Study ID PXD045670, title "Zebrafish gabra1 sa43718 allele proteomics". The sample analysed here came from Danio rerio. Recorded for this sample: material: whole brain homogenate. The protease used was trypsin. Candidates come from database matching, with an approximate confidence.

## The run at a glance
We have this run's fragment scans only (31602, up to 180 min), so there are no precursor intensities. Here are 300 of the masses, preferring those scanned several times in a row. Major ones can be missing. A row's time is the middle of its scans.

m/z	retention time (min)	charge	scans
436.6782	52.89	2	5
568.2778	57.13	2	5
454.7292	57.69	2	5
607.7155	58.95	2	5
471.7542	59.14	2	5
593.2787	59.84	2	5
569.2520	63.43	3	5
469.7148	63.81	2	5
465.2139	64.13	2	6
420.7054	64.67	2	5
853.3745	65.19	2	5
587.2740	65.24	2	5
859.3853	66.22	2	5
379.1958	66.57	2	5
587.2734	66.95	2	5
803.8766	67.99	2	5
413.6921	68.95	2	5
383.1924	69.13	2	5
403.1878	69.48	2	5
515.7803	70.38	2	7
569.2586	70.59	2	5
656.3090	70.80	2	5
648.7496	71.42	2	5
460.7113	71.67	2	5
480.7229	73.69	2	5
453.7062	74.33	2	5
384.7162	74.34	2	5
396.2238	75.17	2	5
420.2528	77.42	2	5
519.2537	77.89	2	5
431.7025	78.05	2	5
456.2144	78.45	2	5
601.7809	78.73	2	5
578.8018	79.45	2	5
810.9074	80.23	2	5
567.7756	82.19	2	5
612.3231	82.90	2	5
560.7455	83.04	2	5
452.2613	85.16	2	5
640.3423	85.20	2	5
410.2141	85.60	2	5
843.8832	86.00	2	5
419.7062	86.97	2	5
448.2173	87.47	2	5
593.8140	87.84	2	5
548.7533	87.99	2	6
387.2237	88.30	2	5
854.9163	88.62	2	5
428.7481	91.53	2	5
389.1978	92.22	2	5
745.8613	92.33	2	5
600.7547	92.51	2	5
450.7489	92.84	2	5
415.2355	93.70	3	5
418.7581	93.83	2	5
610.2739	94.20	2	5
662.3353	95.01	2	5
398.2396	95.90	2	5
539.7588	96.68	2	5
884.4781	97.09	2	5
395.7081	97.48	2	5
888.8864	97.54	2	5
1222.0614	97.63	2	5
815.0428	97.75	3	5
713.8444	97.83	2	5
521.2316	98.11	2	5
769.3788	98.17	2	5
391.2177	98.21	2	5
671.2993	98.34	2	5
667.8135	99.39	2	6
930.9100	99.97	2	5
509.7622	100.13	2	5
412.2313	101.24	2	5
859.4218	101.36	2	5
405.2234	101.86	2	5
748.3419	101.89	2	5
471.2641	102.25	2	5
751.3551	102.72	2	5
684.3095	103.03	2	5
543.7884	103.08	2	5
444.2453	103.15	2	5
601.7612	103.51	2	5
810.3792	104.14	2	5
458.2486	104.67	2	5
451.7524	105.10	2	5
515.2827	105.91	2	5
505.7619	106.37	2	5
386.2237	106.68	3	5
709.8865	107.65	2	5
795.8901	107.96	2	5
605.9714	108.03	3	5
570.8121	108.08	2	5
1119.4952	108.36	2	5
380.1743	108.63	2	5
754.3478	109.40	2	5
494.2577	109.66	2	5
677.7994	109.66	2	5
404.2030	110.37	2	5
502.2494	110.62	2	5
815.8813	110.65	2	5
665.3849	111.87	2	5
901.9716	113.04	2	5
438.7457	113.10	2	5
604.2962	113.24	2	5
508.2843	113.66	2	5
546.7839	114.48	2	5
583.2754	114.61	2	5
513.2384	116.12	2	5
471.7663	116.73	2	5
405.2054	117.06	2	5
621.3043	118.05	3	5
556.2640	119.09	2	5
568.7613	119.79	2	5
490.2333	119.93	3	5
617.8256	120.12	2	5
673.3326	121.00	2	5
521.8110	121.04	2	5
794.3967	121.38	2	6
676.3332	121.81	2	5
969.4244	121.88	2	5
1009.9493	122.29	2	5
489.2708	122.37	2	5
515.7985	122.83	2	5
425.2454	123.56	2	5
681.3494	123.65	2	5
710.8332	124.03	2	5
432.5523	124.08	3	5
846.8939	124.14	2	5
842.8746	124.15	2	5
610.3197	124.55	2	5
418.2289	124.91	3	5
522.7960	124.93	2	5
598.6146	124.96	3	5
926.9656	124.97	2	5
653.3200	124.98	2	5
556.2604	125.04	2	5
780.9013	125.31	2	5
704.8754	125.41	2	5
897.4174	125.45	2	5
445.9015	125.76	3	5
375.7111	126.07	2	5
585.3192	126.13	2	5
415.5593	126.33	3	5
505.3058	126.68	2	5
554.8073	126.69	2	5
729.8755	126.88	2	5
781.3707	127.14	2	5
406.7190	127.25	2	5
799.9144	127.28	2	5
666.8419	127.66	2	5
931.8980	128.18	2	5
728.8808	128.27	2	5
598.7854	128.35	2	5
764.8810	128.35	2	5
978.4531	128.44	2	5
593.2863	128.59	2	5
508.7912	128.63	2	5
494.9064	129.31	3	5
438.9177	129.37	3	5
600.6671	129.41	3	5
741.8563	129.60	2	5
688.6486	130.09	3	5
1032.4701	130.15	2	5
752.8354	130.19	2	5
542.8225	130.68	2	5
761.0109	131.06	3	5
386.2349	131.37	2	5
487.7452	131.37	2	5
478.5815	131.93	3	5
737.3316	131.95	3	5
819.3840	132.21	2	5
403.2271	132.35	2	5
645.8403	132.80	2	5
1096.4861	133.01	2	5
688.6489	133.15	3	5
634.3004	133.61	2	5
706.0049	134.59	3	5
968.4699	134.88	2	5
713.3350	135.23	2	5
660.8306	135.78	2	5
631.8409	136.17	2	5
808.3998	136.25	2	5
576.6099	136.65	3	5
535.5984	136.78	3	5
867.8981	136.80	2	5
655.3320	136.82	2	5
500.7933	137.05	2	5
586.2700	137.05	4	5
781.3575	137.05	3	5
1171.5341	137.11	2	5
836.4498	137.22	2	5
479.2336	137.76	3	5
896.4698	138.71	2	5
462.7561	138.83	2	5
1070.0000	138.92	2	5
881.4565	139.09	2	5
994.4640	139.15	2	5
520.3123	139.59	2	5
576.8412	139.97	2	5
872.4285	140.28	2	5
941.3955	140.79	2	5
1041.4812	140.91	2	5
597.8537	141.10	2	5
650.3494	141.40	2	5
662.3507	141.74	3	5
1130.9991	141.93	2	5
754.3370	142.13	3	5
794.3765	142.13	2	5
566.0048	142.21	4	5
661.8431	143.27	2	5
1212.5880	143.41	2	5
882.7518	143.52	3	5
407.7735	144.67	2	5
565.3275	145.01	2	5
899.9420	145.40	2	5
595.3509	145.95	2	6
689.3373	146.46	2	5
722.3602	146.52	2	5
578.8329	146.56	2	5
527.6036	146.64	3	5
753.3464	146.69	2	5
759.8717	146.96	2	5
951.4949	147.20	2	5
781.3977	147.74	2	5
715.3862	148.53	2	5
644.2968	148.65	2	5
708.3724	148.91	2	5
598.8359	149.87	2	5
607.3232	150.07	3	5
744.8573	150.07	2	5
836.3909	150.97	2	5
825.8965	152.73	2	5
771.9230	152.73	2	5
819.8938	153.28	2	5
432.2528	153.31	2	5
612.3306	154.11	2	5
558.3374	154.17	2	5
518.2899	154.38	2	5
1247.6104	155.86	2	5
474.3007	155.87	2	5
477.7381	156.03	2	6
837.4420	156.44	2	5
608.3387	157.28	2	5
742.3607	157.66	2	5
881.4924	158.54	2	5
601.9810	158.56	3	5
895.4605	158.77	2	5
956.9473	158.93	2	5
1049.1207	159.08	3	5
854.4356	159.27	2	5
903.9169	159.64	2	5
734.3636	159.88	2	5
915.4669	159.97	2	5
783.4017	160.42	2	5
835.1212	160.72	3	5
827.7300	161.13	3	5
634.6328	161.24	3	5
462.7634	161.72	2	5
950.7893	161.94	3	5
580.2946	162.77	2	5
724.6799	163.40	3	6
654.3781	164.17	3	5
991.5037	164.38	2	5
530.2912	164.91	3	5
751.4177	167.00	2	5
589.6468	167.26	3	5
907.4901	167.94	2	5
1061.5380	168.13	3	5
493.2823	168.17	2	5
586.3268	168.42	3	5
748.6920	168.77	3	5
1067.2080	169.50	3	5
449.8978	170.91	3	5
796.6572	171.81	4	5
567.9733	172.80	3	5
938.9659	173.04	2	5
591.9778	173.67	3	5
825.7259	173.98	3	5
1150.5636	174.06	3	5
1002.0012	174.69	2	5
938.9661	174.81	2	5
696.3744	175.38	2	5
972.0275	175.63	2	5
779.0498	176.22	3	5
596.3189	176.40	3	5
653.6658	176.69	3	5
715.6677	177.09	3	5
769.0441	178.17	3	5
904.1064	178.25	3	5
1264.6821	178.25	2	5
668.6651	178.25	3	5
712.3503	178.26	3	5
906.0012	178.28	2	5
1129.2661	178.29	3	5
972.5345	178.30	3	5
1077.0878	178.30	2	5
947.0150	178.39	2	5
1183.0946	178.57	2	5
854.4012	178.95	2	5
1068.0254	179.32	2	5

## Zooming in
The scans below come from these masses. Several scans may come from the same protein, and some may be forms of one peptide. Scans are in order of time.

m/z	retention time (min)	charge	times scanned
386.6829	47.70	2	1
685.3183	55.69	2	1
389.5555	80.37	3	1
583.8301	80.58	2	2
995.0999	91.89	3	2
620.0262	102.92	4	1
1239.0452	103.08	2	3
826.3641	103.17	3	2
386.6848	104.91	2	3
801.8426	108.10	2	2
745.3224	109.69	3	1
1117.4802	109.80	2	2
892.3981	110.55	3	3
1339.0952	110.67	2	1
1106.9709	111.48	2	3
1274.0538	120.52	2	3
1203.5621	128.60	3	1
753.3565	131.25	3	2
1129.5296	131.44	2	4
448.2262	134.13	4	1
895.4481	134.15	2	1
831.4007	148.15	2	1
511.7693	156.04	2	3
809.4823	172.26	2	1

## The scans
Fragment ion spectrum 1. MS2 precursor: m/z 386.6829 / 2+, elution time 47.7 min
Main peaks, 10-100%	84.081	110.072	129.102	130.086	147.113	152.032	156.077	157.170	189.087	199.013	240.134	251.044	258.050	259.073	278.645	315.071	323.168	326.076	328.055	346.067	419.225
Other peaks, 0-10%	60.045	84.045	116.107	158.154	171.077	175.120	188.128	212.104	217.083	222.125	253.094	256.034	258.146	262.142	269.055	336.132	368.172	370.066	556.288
Candidate: SEHSGQK 85% or other 15%
Source protein: Enolase-phosphatase E1 (si:ch211-137a8.4, X1WH50)
Fragment annotation:
60.045: a1
84.045: imm(E-18)
84.081: imm(K-17)
110.072: imm(H)
129.102: y1-18
130.086: y1-17
147.113: y1
189.087: a2
217.083: b2
258.146: y2-17
278.645: y5^2
336.132: b3-18
419.225: y4
556.288: y5

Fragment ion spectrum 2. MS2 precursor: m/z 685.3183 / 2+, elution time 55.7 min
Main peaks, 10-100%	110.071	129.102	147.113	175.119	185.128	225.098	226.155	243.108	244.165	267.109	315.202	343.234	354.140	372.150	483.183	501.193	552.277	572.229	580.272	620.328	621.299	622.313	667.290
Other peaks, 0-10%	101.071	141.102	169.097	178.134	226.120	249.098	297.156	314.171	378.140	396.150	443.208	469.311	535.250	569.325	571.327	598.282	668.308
Candidate: APNQTDQGDAAGPK 60% or other 40%
Source protein: Enolase-phosphatase E1 (si:ch211-137a8.4, X1WH50), if the peptide is right
Fragment annotation:
101.071: imm(Q)
129.102: y1-18
141.102: a2
147.113: y1
169.097: b2
226.155: y2-18
244.165: y2
535.250: y11-18^2
598.282: y7-17

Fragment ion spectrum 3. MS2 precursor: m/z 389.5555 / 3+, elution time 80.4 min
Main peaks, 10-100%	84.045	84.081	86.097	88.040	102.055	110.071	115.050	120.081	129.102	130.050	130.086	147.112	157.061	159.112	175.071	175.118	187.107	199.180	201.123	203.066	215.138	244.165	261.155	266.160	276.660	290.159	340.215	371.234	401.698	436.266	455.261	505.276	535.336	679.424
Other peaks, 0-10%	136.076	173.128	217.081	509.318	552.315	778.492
Candidate: DSSVVGIHKPK 99%
Source protein: Enolase-phosphatase E1 (si:ch211-137a8.4, X1WH50)
Fragment annotation:
84.081: imm(K-17)
86.097: imm(L/I)
88.040: a1
110.071: imm(H)
129.102: y1-18
130.086: y1-17
147.112: y1
159.112: internal SV-28
175.071: a2
187.107: internal SV
203.066: b2
244.165: y2
266.160: internal HK
340.215: y6^2
436.266: internal GIHK
509.318: y4
679.424: y6
778.492: y7

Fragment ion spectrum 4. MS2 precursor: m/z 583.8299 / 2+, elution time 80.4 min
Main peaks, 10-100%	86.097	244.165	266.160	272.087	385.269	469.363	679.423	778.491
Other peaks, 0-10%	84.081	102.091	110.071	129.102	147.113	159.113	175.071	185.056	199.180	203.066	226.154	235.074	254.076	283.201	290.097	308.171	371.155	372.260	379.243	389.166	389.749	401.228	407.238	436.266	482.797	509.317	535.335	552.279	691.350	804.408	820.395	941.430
Same neutral mass as scan 3, at another charge and at about the same time. Recurring here: that scan's b2, y1, y2, y4, y6 and y7.
Candidate: DSSVVGIHKPK 99%
Source protein: Enolase-phosphatase E1 (si:ch211-137a8.4, X1WH50)
Fragment annotation:
84.081: imm(K-17)
86.097: imm(L/I)
110.071: imm(H)
129.102: y1-18
147.113: y1
175.071: a2
185.056: b2-18
203.066: b2
226.154: y2-18
244.165: y2
272.087: b3-18
290.097: b3
308.171: internal GIH
371.155: b4-18
372.260: y3
379.243: internal IHK
389.166: b4
389.749: y7^2
407.238: internal VGIH
436.266: internal GIHK
482.797: y9^2
509.317: y4
679.423: y6
778.491: y7

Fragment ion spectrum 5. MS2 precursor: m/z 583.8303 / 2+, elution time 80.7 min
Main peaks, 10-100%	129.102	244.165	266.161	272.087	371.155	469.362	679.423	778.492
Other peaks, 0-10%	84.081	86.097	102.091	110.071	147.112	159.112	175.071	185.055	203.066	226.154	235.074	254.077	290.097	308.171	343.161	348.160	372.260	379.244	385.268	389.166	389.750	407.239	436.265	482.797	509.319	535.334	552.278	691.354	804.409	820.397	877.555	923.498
The same precursor as scan 4 and at about the same time. The peaks in common include scan 4's y1, y2, y3, y4, y6, y7, y7^2 and y9^2.
Candidate: DSSVVGIHKPK 99%
Source protein: Enolase-phosphatase E1 (si:ch211-137a8.4, X1WH50)
Fragment annotation:
84.081: imm(K-17)
86.097: imm(L/I)
110.071: imm(H)
129.102: y1-18
147.112: y1
175.071: a2
185.055: b2-18
203.066: b2
226.154: y2-18
244.165: y2
272.087: b3-18
290.097: b3
308.171: internal GIH
371.155: b4-18
372.260: y3
379.244: internal IHK
389.166: b4
389.750: y7^2
407.239: internal VGIH
436.265: internal GIHK
482.797: y9^2
509.319: y4
679.423: y6
778.492: y7
877.555: y8
923.498: b9

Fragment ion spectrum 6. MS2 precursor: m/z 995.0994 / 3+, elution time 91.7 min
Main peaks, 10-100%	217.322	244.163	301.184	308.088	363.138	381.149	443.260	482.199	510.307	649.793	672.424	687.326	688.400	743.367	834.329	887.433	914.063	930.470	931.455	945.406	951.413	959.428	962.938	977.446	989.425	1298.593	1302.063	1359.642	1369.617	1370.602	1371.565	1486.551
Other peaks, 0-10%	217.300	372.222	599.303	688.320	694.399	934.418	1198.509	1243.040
Candidate: DQHTEDTTGEEQDKAPNQTDQGDAAGPK 90%
Source protein: Enolase-phosphatase E1 (si:ch211-137a8.4, X1WH50)
Fragment annotation:
244.163: y2
301.184: y3
363.138: b3-18
372.222: y4
381.149: b3
443.260: y5
482.199: b4
649.793: y13^2
743.367: y8
834.329: b15-18^2
914.063: y26^3
959.428: y10
989.425: prec-17^3
1243.040: y24-17^2
1298.593: y13
1302.063: y25^2
1369.617: y14
1370.602: y26^2
1486.551: b13

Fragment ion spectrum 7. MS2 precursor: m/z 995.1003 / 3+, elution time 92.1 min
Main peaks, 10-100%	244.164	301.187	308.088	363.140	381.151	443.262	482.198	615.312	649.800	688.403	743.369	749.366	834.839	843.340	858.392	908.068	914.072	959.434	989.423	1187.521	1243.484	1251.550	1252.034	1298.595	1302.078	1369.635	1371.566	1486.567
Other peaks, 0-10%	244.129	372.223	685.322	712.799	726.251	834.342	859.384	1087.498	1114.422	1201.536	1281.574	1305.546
The same precursor as scan 6 and at about the same time. The peaks in common include scan 6's y5, y8, y10, y13, y13^2, y14, y25^2 and y26^3.
Candidate: DQHTEDTTGEEQDKAPNQTDQGDAAGPK 99%
Source protein: Enolase-phosphatase E1 (si:ch211-137a8.4, X1WH50)
Fragment annotation:
244.129: internal DK
244.164: y2
301.187: y3
363.140: b3-18
372.223: y4
381.151: b3
443.262: y5
482.198: b4
615.312: y7
649.800: y13^2
685.322: y14^2
743.369: y8
749.366: y15^2
834.342: b15-18^2
834.839: b15-17^2
843.340: b15^2
858.392: y9
914.072: y26^3
959.434: y10
989.423: prec-17^3
1087.498: y11
1114.422: b10
1201.536: y12
1243.484: b11
1251.550: y24^2
1281.574: y13-17
1298.595: y13
1302.078: y25^2
1369.635: y14
1486.567: b13

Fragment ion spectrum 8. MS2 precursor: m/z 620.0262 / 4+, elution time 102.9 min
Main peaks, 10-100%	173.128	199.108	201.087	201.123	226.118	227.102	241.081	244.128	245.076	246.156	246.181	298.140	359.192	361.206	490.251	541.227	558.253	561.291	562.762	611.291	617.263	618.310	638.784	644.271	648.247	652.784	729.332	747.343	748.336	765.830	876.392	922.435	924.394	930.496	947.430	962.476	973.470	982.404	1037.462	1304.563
Candidate: DKDSSDVKDENAPEAEEGAEDVK 99%
Source protein: Enolase-phosphatase E1 (si:ch211-137a8.4, X1WH50)
Fragment annotation:
201.087: internal EA
226.118: b2-18
227.102: b2-17
244.128: b2
245.076: internal DE
246.181: y2
298.140: internal APE
361.206: y3
490.251: y4
561.291: y5
617.263: b11^2
618.310: y6
644.271: b12-17^2
648.247: b6
652.784: b12^2
729.332: y7-18
747.343: y7
765.830: b14^2
876.392: y8
947.430: y9
1304.563: b12

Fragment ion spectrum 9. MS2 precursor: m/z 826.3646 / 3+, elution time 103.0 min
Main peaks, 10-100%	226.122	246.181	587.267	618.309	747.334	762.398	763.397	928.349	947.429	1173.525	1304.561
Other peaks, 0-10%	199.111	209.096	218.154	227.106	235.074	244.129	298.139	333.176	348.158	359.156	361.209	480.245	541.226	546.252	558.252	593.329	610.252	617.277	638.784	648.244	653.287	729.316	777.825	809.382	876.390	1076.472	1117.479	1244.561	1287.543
Same neutral mass as scan 8, in a different charge state and at about the same time. Shared peaks include that scan's b2, b6, b12, y2, y3, y6, y8 and y9.
Candidate: DKDSSDVKDENAPEAEEGAEDVK 99%
Source protein: Enolase-phosphatase E1 (si:ch211-137a8.4, X1WH50)
Fragment annotation:
244.129: b2
246.181: y2
298.139: internal APE
359.156: b3
361.209: y3
587.267: y11^2
618.309: y6
648.244: b6
876.390: y8
947.429: y9
1076.472: y10
1117.479: y21^2
1173.525: y11
1244.561: y12
1287.543: b12-17
1304.561: b12

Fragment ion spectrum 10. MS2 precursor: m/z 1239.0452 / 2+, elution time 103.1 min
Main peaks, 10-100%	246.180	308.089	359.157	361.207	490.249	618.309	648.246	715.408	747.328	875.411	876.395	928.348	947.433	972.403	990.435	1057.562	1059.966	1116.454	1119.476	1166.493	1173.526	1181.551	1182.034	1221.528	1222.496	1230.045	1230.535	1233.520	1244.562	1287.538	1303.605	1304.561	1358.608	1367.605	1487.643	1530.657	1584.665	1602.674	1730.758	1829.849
Same neutral mass as scan 8, at another charge and at about the same time. Recurring here: scan 8's b6, b12, y2, y3, y4, y6, y8 and y9.
Candidate: DKDSSDVKDENAPEAEEGAEDVK 99%
Source protein: Enolase-phosphatase E1 (si:ch211-137a8.4, X1WH50)
Fragment annotation:
246.180: y2
359.157: b3
361.207: y3
490.249: y4
618.309: y6
648.246: b6
875.411: b8
876.395: y8
947.433: y9
990.435: b9
1059.966: y20^2
1116.454: b21^2
1119.476: b10
1173.526: y11
1230.045: prec-18^2
1230.535: prec-17^2
1233.520: b11
1244.562: y12
1287.538: b12-17
1304.561: b12
1358.608: y13
1487.643: y14
1530.657: b14
1584.665: b15-17
1602.674: y15
1829.849: y17

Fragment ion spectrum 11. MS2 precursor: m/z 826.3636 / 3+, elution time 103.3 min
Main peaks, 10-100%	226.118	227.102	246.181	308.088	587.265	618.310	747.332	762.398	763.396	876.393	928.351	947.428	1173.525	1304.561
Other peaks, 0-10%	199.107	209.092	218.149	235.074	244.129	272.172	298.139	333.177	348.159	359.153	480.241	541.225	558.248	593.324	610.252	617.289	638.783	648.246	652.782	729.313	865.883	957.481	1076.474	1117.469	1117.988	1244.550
Same precursor as scan 9 and at about the same time. Recurring here: scan 9's y2, y6, y8, y9, y10, y11, y11^2 and y12.
Candidate: DKDSSDVKDENAPEAEEGAEDVK 99%
Source protein: Enolase-phosphatase E1 (si:ch211-137a8.4, X1WH50)
Fragment annotation:
226.118: b2-18
227.102: b2-17
244.129: b2
246.181: y2
298.139: internal APE
359.153: b3
587.265: y11^2
618.310: y6
648.246: b6
652.782: b12^2
876.393: y8
947.428: y9
1076.474: y10
1173.525: y11
1244.550: y12
1304.561: b12

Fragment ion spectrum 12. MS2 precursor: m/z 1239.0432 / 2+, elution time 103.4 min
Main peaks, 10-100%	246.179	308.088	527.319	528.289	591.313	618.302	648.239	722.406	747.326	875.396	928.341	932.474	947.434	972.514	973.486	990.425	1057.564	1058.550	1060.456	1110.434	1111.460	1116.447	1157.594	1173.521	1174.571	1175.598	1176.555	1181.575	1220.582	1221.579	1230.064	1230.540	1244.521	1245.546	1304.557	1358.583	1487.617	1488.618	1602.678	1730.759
The same neutral mass as scan 9, at another charge and at about the same time. Shared peaks include that scan's b6, b12, y2, y6, y9 and y11.
Candidate: DKDSSDVKDENAPEAEEGAEDVK 90%
Source protein: Enolase-phosphatase E1 (si:ch211-137a8.4, X1WH50)
Fragment annotation:
246.179: y2
618.302: y6
648.239: b6
747.326: b7
875.396: b8
947.434: y9
990.425: b9
1116.447: b21^2
1173.521: y11
1230.540: prec-17^2
1304.557: b12
1358.583: y13
1487.617: y14
1488.618: y14 13C
1602.678: y15
1730.759: b16

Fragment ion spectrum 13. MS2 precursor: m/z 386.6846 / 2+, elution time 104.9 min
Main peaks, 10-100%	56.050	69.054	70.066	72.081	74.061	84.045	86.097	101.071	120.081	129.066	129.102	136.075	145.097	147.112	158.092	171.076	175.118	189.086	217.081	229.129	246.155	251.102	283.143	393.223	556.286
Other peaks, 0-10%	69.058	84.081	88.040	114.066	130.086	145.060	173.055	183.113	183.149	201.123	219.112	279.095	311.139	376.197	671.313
Same precursor as scan 1, but 57 min later. The peaks in common include scan 1's b2, y1 and y5.
Candidate: SEHSGQK 70% or other 30%
Source protein: Enolase-phosphatase E1 (si:ch211-137a8.4, X1WH50), if the peptide is right
Fragment annotation:
84.045: imm(E-18)
84.081: imm(K-17)
101.071: imm(Q)
129.102: y1-18
130.086: y1-17
147.112: y1
189.086: a2
217.081: b2
556.286: y5

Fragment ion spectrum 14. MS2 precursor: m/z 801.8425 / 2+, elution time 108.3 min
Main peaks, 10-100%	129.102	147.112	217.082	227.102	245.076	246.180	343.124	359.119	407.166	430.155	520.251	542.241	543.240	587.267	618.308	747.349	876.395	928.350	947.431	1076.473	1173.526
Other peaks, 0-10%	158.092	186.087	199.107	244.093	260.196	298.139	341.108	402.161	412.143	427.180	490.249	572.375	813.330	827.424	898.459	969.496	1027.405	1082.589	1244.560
Relative to scan 11, this peptide measures about 874.40 Da lighter. Shared peaks include scan 11's y2, y6, y8, y9, y10, y11, y11^2 and y12. Moved by the same mass: scan 11's b12 to 430.155 (b4 here).
Candidate: DENAPEAEEGAEDVK 99%
Source protein: Enolase-phosphatase E1 (si:ch211-137a8.4, X1WH50)
Fragment annotation:
129.102: y1-18
147.112: y1
158.092: internal NA-28
186.087: internal NA
199.107: internal PE-28
217.082: a2
227.102: internal PE
244.093: internal EN
245.076: b2
246.180: y2
298.139: internal APE
341.108: b3-18
359.119: b3
402.161: a4
412.143: b4-18
427.180: internal PEAE
430.155: b4
490.249: y4
587.267: y11^2
618.308: y6
747.349: y7
876.395: y8
947.431: y9
1076.473: y10
1173.526: y11
1244.560: y12

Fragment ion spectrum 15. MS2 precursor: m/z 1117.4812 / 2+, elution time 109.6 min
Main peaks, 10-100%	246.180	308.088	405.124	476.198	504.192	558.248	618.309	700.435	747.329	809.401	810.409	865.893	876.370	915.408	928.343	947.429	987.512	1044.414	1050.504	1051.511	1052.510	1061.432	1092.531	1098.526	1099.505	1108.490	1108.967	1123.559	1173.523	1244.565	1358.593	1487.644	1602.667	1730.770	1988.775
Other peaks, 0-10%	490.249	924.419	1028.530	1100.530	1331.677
Compared with scan 11, the neutral mass is about 243.12 Da lighter. Shared peaks include that scan's y2, y6, y9, y11 and y12. Moved by the same mass: scan 11's b6 to 405.124 (b4 here), b12 to 1061.432 (b10 here).
Candidate: DSSDVKDENAPEAEEGAEDVK 99%
Source protein: Enolase-phosphatase E1 (si:ch211-137a8.4, X1WH50)
Fragment annotation:
246.180: y2
405.124: b4
476.198: a5
490.249: y4
504.192: b5
618.309: y6
865.893: y16^2
915.408: y17^2
947.429: y9
1044.414: b20^2
1061.432: b10
1108.490: prec-18^2
1108.967: prec-17^2
1173.523: y11
1244.565: y12
1487.644: y14
1602.667: y15
1730.770: y16
1988.775: b19

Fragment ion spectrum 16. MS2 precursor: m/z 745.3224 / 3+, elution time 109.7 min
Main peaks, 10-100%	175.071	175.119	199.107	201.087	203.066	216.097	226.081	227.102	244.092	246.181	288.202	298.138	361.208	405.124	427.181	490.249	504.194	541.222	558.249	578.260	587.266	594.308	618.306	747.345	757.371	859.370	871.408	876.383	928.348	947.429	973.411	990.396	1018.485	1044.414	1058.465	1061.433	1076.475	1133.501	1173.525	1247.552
The same neutral mass as scan 15, at another charge and at about the same time. The peaks in common include scan 15's b5, b10, b20^2, y2, y4, y6, y9 and y11.
Candidate: DSSDVKDENAPEAEEGAEDVK 99%
Source protein: Enolase-phosphatase E1 (si:ch211-137a8.4, X1WH50)
Fragment annotation:
175.071: a2
199.107: internal PE-28
201.087: internal EA
203.066: b2
216.097: internal EN-28
226.081: internal EN-18
227.102: internal PE
244.092: internal EN
246.181: y2
298.138: internal APE
361.208: y3
405.124: b4
427.181: internal PEAE
490.249: y4
504.194: b5
578.260: y11-18^2
587.266: y11^2
618.306: y6
747.345: y7
859.370: y8-17
876.383: y8
947.429: y9
990.396: b9
1044.414: b20^2
1058.465: y10-18
1061.433: b10
1076.475: y10
1173.525: y11

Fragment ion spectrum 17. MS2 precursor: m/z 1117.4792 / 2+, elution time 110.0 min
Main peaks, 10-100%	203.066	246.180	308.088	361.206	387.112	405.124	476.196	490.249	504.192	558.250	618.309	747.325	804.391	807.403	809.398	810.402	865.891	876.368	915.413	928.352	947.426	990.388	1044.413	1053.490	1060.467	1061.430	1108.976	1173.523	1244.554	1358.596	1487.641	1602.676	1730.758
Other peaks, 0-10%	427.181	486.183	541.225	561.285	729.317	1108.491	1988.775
The same neutral mass as scan 16, in a different charge state and at about the same time. The peaks in common include scan 16's b10, b20^2, y2, y3, y4, y6, y9 and y11.
Candidate: DSSDVKDENAPEAEEGAEDVK 99%
Source protein: Enolase-phosphatase E1 (si:ch211-137a8.4, X1WH50)
Fragment annotation:
203.066: b2
246.180: y2
361.206: y3
387.112: b4-18
405.124: b4
427.181: internal PEAE
476.196: a5
486.183: b5-18
490.249: y4
504.192: b5
561.285: y5
618.309: y6
729.317: b7-18
747.325: b7
865.891: y16^2
876.368: b8
915.413: y17^2
947.426: y9
990.388: b9
1044.413: b20^2
1061.430: b10
1108.491: prec-18^2
1108.976: prec-17^2
1173.523: y11
1244.554: y12
1602.676: y15
1730.758: y16
1988.775: b19

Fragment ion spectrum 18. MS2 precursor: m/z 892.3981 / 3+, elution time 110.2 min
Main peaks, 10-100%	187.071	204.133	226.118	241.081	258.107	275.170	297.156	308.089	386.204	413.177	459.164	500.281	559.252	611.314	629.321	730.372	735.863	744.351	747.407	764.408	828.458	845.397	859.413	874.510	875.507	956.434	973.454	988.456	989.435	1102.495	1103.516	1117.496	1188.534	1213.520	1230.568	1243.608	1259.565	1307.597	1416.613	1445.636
Candidate: KAADTSGVEEEAAGEQEQTDEPQAGK 90%
Source protein: Enolase-phosphatase E1 (si:ch211-137a8.4, X1WH50)
Fragment annotation:
187.071: internal AD
204.133: y2
226.118: internal PQ
258.107: internal EQ
275.170: y3
297.156: internal PQA
386.204: b4
500.281: y5
559.252: b11^2
611.314: y6-18
629.321: y6
730.372: b8
744.351: y7
845.397: y8
859.413: b9
956.434: y9-17
973.454: y9
988.456: b10
1102.495: y10
1117.496: b11
1188.534: b12
1213.520: y11-17
1259.565: b13
1416.613: y13
1445.636: b15

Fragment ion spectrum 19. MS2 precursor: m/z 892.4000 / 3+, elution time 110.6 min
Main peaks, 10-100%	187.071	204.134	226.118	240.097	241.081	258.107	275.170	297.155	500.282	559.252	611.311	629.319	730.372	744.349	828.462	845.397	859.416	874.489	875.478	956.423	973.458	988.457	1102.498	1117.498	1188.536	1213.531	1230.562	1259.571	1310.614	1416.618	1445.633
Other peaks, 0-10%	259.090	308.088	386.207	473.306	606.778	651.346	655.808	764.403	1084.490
The same precursor as scan 18 and at about the same time. The peaks in common include that scan's y3, y5, y6, y7, y8, y9, y10 and y13.
Candidate: KAADTSGVEEEAAGEQEQTDEPQAGK 99%
Source protein: Enolase-phosphatase E1 (si:ch211-137a8.4, X1WH50)
Fragment annotation:
187.071: internal AD
204.134: y2
226.118: internal PQ
240.097: internal EQ-18
241.081: internal EE-18
258.107: internal EQ
259.090: internal EE
275.170: y3
297.155: internal PQA
386.207: b4
500.282: y5
559.252: b11^2
606.778: y11-18^2
611.311: y6-18
629.319: y6
730.372: b8
744.349: y7
845.397: y8
859.416: b9
956.423: y9-17
973.458: y9
988.457: b10
1084.490: y10-18
1102.498: y10
1117.498: b11
1188.536: b12
1213.531: y11-17
1230.562: y11
1259.571: b13
1416.618: y13
1445.633: b15

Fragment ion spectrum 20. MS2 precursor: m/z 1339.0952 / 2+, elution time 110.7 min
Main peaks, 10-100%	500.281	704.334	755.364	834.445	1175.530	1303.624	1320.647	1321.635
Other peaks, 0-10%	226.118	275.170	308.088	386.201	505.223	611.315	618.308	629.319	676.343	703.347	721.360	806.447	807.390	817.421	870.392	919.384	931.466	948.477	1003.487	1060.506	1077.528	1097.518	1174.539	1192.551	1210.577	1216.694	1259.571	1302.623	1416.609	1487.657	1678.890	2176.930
Candidate: KAADTSGVEEEAAGEQEQTDEPQAGK at M+2 60% or other 40%
Source protein: Enolase-phosphatase E1 (si:ch211-137a8.4, X1WH50), if the peptide is right
Fragment annotation:
275.170: y3
386.201: b4
500.281: y5
611.315: y6-18
629.319: y6
1259.571: b13
1416.609: y13
1487.657: y14

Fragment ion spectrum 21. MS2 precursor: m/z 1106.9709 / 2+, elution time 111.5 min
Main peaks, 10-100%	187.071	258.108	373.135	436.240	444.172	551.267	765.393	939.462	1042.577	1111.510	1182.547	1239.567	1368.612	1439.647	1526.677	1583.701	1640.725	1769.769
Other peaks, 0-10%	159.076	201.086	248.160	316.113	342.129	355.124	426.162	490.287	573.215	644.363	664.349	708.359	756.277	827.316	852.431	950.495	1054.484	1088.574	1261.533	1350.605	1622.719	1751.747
Candidate: DAEGAEGGSAEGAGDSSTLDSTTK 99%
Source protein: Enolase-phosphatase E1 (si:ch211-137a8.4, X1WH50)
Fragment annotation:
159.076: a2
187.071: b2
201.086: internal AE
248.160: y2
258.108: internal AEG
316.113: b3
355.124: b4-18
373.135: b4
426.162: b5-18
436.240: y4
444.172: b5
551.267: y5
573.215: b6
664.349: y6
756.277: b9-18
765.393: y7
827.316: b10-18
852.431: y8
939.462: y9
1054.484: y10
1111.510: y11
1182.547: y12
1239.567: y13
1350.605: y14-18
1368.612: y14
1439.647: y15
1526.677: y16
1583.701: y17
1622.719: y18-18
1640.725: y18
1751.747: y19-18
1769.769: y19

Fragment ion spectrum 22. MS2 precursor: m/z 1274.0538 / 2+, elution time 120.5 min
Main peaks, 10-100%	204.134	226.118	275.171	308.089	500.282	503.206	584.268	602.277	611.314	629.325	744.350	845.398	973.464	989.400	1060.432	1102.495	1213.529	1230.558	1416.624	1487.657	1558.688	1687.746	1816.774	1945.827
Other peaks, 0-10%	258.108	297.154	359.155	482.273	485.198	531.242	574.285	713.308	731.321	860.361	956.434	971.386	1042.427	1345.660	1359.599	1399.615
Compared with scan 18, the neutral mass is about 128.08 Da lighter. The peaks in common include scan 18's y3, y5, y6, y7, y8, y9, y10 and y13. Moved by the same mass: scan 18's b9 to 731.321 (b8 here), b10 to 860.361 (b9 here), b11 to 989.400 (b10 here), b12 to 1060.432 (b11 here).
Candidate: AADTSGVEEEAAGEQEQTDEPQAGK 99%
Source protein: Enolase-phosphatase E1 (si:ch211-137a8.4, X1WH50)
Fragment annotation:
204.134: y2
226.118: internal PQ
258.108: b3
275.171: y3
297.154: internal PQA
359.155: b4
485.198: b6-18
500.282: y5
503.206: b6
574.285: a7
584.268: b7-18
602.277: b7
611.314: y6-18
629.325: y6
713.308: b8-18
731.321: b8
744.350: y7
845.398: y8
860.361: b9
956.434: y9-17
971.386: b10-18
973.464: y9
989.400: b10
1042.427: b11-18
1060.432: b11
1102.495: y10
1213.529: y11-17
1230.558: y11
1359.599: y12
1416.624: y13
1487.657: y14
1558.688: y15
1687.746: y16
1816.774: y17
1945.827: y18

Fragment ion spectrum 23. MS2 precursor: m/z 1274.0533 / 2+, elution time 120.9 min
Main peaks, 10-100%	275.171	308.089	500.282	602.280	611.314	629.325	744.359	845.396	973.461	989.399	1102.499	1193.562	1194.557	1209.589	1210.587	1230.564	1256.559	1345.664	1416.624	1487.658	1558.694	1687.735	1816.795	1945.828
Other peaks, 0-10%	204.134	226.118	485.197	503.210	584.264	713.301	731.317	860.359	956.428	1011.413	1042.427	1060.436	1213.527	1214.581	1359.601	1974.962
The same precursor as scan 22 and at about the same time. Shared peaks include that scan's y11, y12, y13, y14, y15, y16, y17 and y18.
Candidate: AADTSGVEEEAAGEQEQTDEPQAGK 99%
Source protein: Enolase-phosphatase E1 (si:ch211-137a8.4, X1WH50)
Fragment annotation:
204.134: y2
226.118: internal PQ
275.171: y3
485.197: b6-18
500.282: y5
503.210: b6
584.264: b7-18
602.280: b7
611.314: y6-18
629.325: y6
713.301: b8-18
731.317: b8
744.359: y7
845.396: y8
860.359: b9
956.428: y9-17
973.461: y9
989.399: b10
1042.427: b11-18
1060.436: b11
1102.499: y10
1213.527: y11-17
1230.564: y11
1359.601: y12
1416.624: y13
1487.658: y14
1558.694: y15
1687.735: y16
1816.795: y17
1945.828: y18

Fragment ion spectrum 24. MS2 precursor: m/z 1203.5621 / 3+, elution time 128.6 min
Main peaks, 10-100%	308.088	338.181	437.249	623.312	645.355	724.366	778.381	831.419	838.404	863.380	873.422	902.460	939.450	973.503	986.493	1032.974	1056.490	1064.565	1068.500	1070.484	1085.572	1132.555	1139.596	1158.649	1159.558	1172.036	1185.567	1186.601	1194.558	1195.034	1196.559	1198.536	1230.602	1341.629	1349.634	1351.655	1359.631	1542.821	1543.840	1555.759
Candidate: APNQTDQGDAAGPKEQESTQPVEAGEAAADGQAIEK 90%
Source protein: Enolase-phosphatase E1 (si:ch211-137a8.4, X1WH50)
Fragment annotation:
645.355: y6
778.381: y16^2
831.419: y8
902.460: y9
973.503: y10
1056.490: y21-17^2
1159.558: y12
1230.602: y13
1341.629: y27^2
1359.631: y14
1555.759: y16

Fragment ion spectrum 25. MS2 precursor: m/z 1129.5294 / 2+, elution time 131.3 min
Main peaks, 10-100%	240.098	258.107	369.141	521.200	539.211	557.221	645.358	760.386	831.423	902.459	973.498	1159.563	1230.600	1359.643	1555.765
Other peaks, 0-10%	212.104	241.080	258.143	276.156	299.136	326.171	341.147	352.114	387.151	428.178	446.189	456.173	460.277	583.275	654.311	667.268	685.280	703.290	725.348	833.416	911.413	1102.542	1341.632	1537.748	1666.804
Compared with scan 24, this peptide measures about 1350.62 Da lighter. Shared peaks include that scan's y6, y8, y9, y10, y12, y13, y14 and y16.
Candidate: EQESTQPVEAGEAAADGQAIEK 99%
Source protein: Enolase-phosphatase E1 (si:ch211-137a8.4, X1WH50)
Fragment annotation:
240.098: b2-18
241.080: b2-17
258.107: b2
258.143: y2-18
276.156: y2
326.171: internal PVE
369.141: b3-18
387.151: b3
446.189: internal QEST
456.173: b4-18
460.277: y4
557.221: b5-18
583.275: internal PVEAGE
645.358: y6
685.280: b6-18
703.290: b6
760.386: y7
831.423: y8
833.416: y17-18^2
902.459: y9
973.498: y10
1102.542: y11
1159.563: y12
1230.600: y13
1341.632: y14-18
1359.643: y14
1537.748: y16-18
1555.765: y16
1666.804: y17-17

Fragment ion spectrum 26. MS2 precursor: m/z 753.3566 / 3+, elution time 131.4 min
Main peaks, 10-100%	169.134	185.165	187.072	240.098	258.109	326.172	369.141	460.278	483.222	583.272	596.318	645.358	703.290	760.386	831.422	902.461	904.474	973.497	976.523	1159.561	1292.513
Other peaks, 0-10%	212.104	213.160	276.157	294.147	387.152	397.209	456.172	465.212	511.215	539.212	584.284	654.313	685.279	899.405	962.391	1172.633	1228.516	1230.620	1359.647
The same neutral mass as scan 25, in a different charge state and at about the same time. The peaks in common include scan 25's y4, y6, y7, y8, y9, y10, y12 and y14.
Candidate: EQESTQPVEAGEAAADGQAIEK 90%
Source protein: Enolase-phosphatase E1 (si:ch211-137a8.4, X1WH50)
Fragment annotation:
187.072: internal GE
240.098: b2-18
258.109: b2
276.157: y2
326.172: internal PVE
369.141: b3-18
387.152: b3
397.209: internal PVEA
456.172: b4-18
460.278: y4
583.272: internal PVEAGE
645.358: y6
685.279: b6-18
703.290: b6
760.386: y7
831.422: y8
899.405: b8
902.461: y9
973.497: y10
1159.561: y12
1359.647: y14

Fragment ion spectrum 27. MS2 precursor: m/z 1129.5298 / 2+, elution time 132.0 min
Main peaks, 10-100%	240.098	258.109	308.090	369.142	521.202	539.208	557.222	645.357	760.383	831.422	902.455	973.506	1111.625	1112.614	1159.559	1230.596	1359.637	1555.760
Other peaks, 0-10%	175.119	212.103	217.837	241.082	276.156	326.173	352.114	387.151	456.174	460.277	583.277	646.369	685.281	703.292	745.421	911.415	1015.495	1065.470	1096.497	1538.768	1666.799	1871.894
The same precursor as scan 25. Shared peaks include scan 25's y6, y7, y8, y9, y12, y13, y14 and y16.
Candidate: EQESTQPVEAGEAAADGQAIEK 99%
Source protein: Enolase-phosphatase E1 (si:ch211-137a8.4, X1WH50)
Fragment annotation:
240.098: b2-18
241.082: b2-17
258.109: b2
276.156: y2
326.173: internal PVE
369.142: b3-18
387.151: b3
456.174: b4-18
460.277: y4
557.222: b5-18
645.357: y6
685.281: b6-18
703.292: b6
760.383: y7
831.422: y8
902.455: y9
1159.559: y12
1230.596: y13
1359.637: y14
1555.760: y16
1666.799: y17-17
1871.894: y19

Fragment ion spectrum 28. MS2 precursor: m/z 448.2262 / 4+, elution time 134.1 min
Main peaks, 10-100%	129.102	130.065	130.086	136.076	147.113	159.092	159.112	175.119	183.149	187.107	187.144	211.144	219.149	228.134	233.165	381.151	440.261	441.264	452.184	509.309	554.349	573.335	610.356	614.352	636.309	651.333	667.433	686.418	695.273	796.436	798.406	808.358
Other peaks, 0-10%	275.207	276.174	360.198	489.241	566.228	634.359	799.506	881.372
Candidate: SVDQHANEIWTSFKK 99%
Source protein: Enolase-phosphatase E1 (si:ch211-137a8.4, X1WH50)
Fragment annotation:
129.102: y1-18
130.086: y1-17
147.113: y1
159.092: imm(W)
159.112: a2
187.107: b2
275.207: y2
381.151: internal DQH
509.309: y4
610.356: y5
796.436: y6
881.372: b8

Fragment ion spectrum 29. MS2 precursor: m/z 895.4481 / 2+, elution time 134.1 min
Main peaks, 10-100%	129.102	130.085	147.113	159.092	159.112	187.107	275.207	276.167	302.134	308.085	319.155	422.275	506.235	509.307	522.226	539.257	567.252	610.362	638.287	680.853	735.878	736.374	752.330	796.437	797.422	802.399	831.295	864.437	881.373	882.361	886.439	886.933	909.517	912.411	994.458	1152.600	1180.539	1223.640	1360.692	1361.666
The same neutral mass as scan 28, in a different charge state and at about the same time. Shared peaks include scan 28's b2, b8, y1, y2, y4 and y6.
Candidate: SVDQHANEIWTSFKK 99%
Source protein: Enolase-phosphatase E1 (si:ch211-137a8.4, X1WH50)
Fragment annotation:
129.102: y1-18
130.085: y1-17
147.113: y1
159.092: imm(W)
159.112: a2
187.107: b2
275.207: y2
302.134: b3
422.275: y3
509.307: y4
539.257: a5
567.252: b5
638.287: b6
680.853: y11^2
735.878: y12-18^2
736.374: y12-17^2
752.330: b7
796.437: y6
802.399: y13^2
881.373: b8
886.439: prec-18^2
886.933: prec-17^2
909.517: y7
994.458: b9
1152.600: y9
1180.539: b10
1223.640: y10
1360.692: y11

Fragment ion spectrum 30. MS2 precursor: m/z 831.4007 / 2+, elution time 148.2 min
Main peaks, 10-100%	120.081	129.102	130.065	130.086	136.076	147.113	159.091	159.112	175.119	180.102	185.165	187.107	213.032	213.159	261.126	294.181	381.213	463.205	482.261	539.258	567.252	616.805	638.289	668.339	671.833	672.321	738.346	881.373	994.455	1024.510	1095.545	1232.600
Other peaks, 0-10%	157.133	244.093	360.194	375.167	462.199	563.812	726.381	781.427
Compared with scan 28, the neutral mass is about 128.09 Da lighter. Recurring here: that scan's b2, b8 and y1. Shifted by that mass: that scan's y4 to 381.213 (y3 here), y5 to 482.261 (y4 here), y6 to 668.339 (y5 here).
Candidate: SVDQHANEIWTSFK 99%
Source protein: Enolase-phosphatase E1 (si:ch211-137a8.4, X1WH50)
Fragment annotation:
120.081: imm(F)
129.102: y1-18
130.086: y1-17
147.113: y1
159.091: imm(W)
159.112: a2
187.107: b2
244.093: internal DQ
294.181: y2
375.167: internal WTS
381.213: y3
482.261: y4
539.258: a5
567.252: b5
616.805: y10^2
638.289: b6
668.339: y5
671.833: y11-18^2
672.321: y11-17^2
738.346: y12^2
781.427: y6
881.373: b8
994.455: b9
1024.510: y8
1095.545: y9
1232.600: y10

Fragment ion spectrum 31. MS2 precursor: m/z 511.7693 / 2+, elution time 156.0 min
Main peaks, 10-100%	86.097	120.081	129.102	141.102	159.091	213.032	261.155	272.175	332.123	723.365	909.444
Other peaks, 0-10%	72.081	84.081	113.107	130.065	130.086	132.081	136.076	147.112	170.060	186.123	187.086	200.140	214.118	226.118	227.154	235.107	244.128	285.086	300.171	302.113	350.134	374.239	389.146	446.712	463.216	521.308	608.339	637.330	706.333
Candidate: IWDSFLNK 99%
Source protein: Enolase-phosphatase E1 (si:ch211-137a8.4, X1WH50)
Fragment annotation:
84.081: imm(K-17)
86.097: imm(L/I)
120.081: imm(F)
129.102: y1-18
130.086: y1-17
147.112: y1
159.091: imm(W)
235.107: internal SF
244.128: y2-17
261.155: y2
272.175: a2
300.171: b2
302.113: internal WD
332.123: internal DSF-18
350.134: internal DSF
374.239: y3
389.146: internal WDS
446.712: y7-17^2
463.216: internal DSFL
521.308: y4
608.339: y5
706.333: y6-17
723.365: y6
909.444: y7

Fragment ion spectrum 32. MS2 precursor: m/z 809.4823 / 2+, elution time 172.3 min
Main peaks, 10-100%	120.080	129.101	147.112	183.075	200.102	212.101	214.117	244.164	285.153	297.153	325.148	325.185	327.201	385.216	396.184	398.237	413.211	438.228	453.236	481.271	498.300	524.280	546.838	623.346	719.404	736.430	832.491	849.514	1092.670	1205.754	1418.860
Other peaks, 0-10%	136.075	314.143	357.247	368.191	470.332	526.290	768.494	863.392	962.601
Candidate: KLQENALLITHIPK 60% or other 40%
Source protein: Sorting nexin-10B (snx10b, A8WG21), if the peptide is right
Fragment annotation:
129.101: y1-18
147.112: y1
244.164: y2
357.247: y3
481.271: b4-18
736.430: b13^2

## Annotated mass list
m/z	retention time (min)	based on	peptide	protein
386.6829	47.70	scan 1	SEHSGQK	si:ch211-137a8.4
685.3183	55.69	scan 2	APNQTDQGDAAGPK (uncertain)	si:ch211-137a8.4, if the peptide is right
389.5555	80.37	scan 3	DSSVVGIHKPK	si:ch211-137a8.4
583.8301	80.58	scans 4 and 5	DSSVVGIHKPK	si:ch211-137a8.4
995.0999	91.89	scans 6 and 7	DQHTEDTTGEEQDKAPNQTDQGDAAGPK	si:ch211-137a8.4
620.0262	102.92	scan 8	DKDSSDVKDENAPEAEEGAEDVK	si:ch211-137a8.4
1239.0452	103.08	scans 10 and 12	DKDSSDVKDENAPEAEEGAEDVK	si:ch211-137a8.4
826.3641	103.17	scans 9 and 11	DKDSSDVKDENAPEAEEGAEDVK	si:ch211-137a8.4
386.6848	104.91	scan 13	SEHSGQK (uncertain)	si:ch211-137a8.4, if the peptide is right
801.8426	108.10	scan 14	DENAPEAEEGAEDVK	si:ch211-137a8.4
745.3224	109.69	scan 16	DSSDVKDENAPEAEEGAEDVK	si:ch211-137a8.4
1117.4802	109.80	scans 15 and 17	DSSDVKDENAPEAEEGAEDVK	si:ch211-137a8.4
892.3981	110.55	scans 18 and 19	KAADTSGVEEEAAGEQEQTDEPQAGK	si:ch211-137a8.4
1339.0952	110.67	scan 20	KAADTSGVEEEAAGEQEQTDEPQAGK at M+2 (uncertain)	si:ch211-137a8.4, if the peptide is right
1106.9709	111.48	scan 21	DAEGAEGGSAEGAGDSSTLDSTTK	si:ch211-137a8.4
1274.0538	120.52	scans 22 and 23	AADTSGVEEEAAGEQEQTDEPQAGK	si:ch211-137a8.4
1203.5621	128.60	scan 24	APNQTDQGDAAGPKEQESTQPVEAGEAAADGQAIEK	si:ch211-137a8.4
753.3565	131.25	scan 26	EQESTQPVEAGEAAADGQAIEK	si:ch211-137a8.4
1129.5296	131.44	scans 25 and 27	EQESTQPVEAGEAAADGQAIEK	si:ch211-137a8.4
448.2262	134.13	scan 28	SVDQHANEIWTSFKK	si:ch211-137a8.4
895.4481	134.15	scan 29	SVDQHANEIWTSFKK	si:ch211-137a8.4
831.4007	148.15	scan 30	SVDQHANEIWTSFK	si:ch211-137a8.4
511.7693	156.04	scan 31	IWDSFLNK	si:ch211-137a8.4
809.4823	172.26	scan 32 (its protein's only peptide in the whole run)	KLQENALLITHIPK (uncertain)	snx10b, if the peptide is right (rests on one peptide)

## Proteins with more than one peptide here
- Scans 1, 3, 4, 5, 6, 7, 8, 9, 10, 11, 12, 14, 15, 16, 17, 18, 19, 21, 22, 23, 24, 25, 26, 27, 28, 29, 30 and 31: 14 peptides of Enolase-phosphatase E1 (si:ch211-137a8.4, X1WH50). These scans cover residues 76-83, 97-146, 268-298, 314-347, 375-389 and 397-422 of its 622 residues. Scans 2, 13 and 20 may belong here too.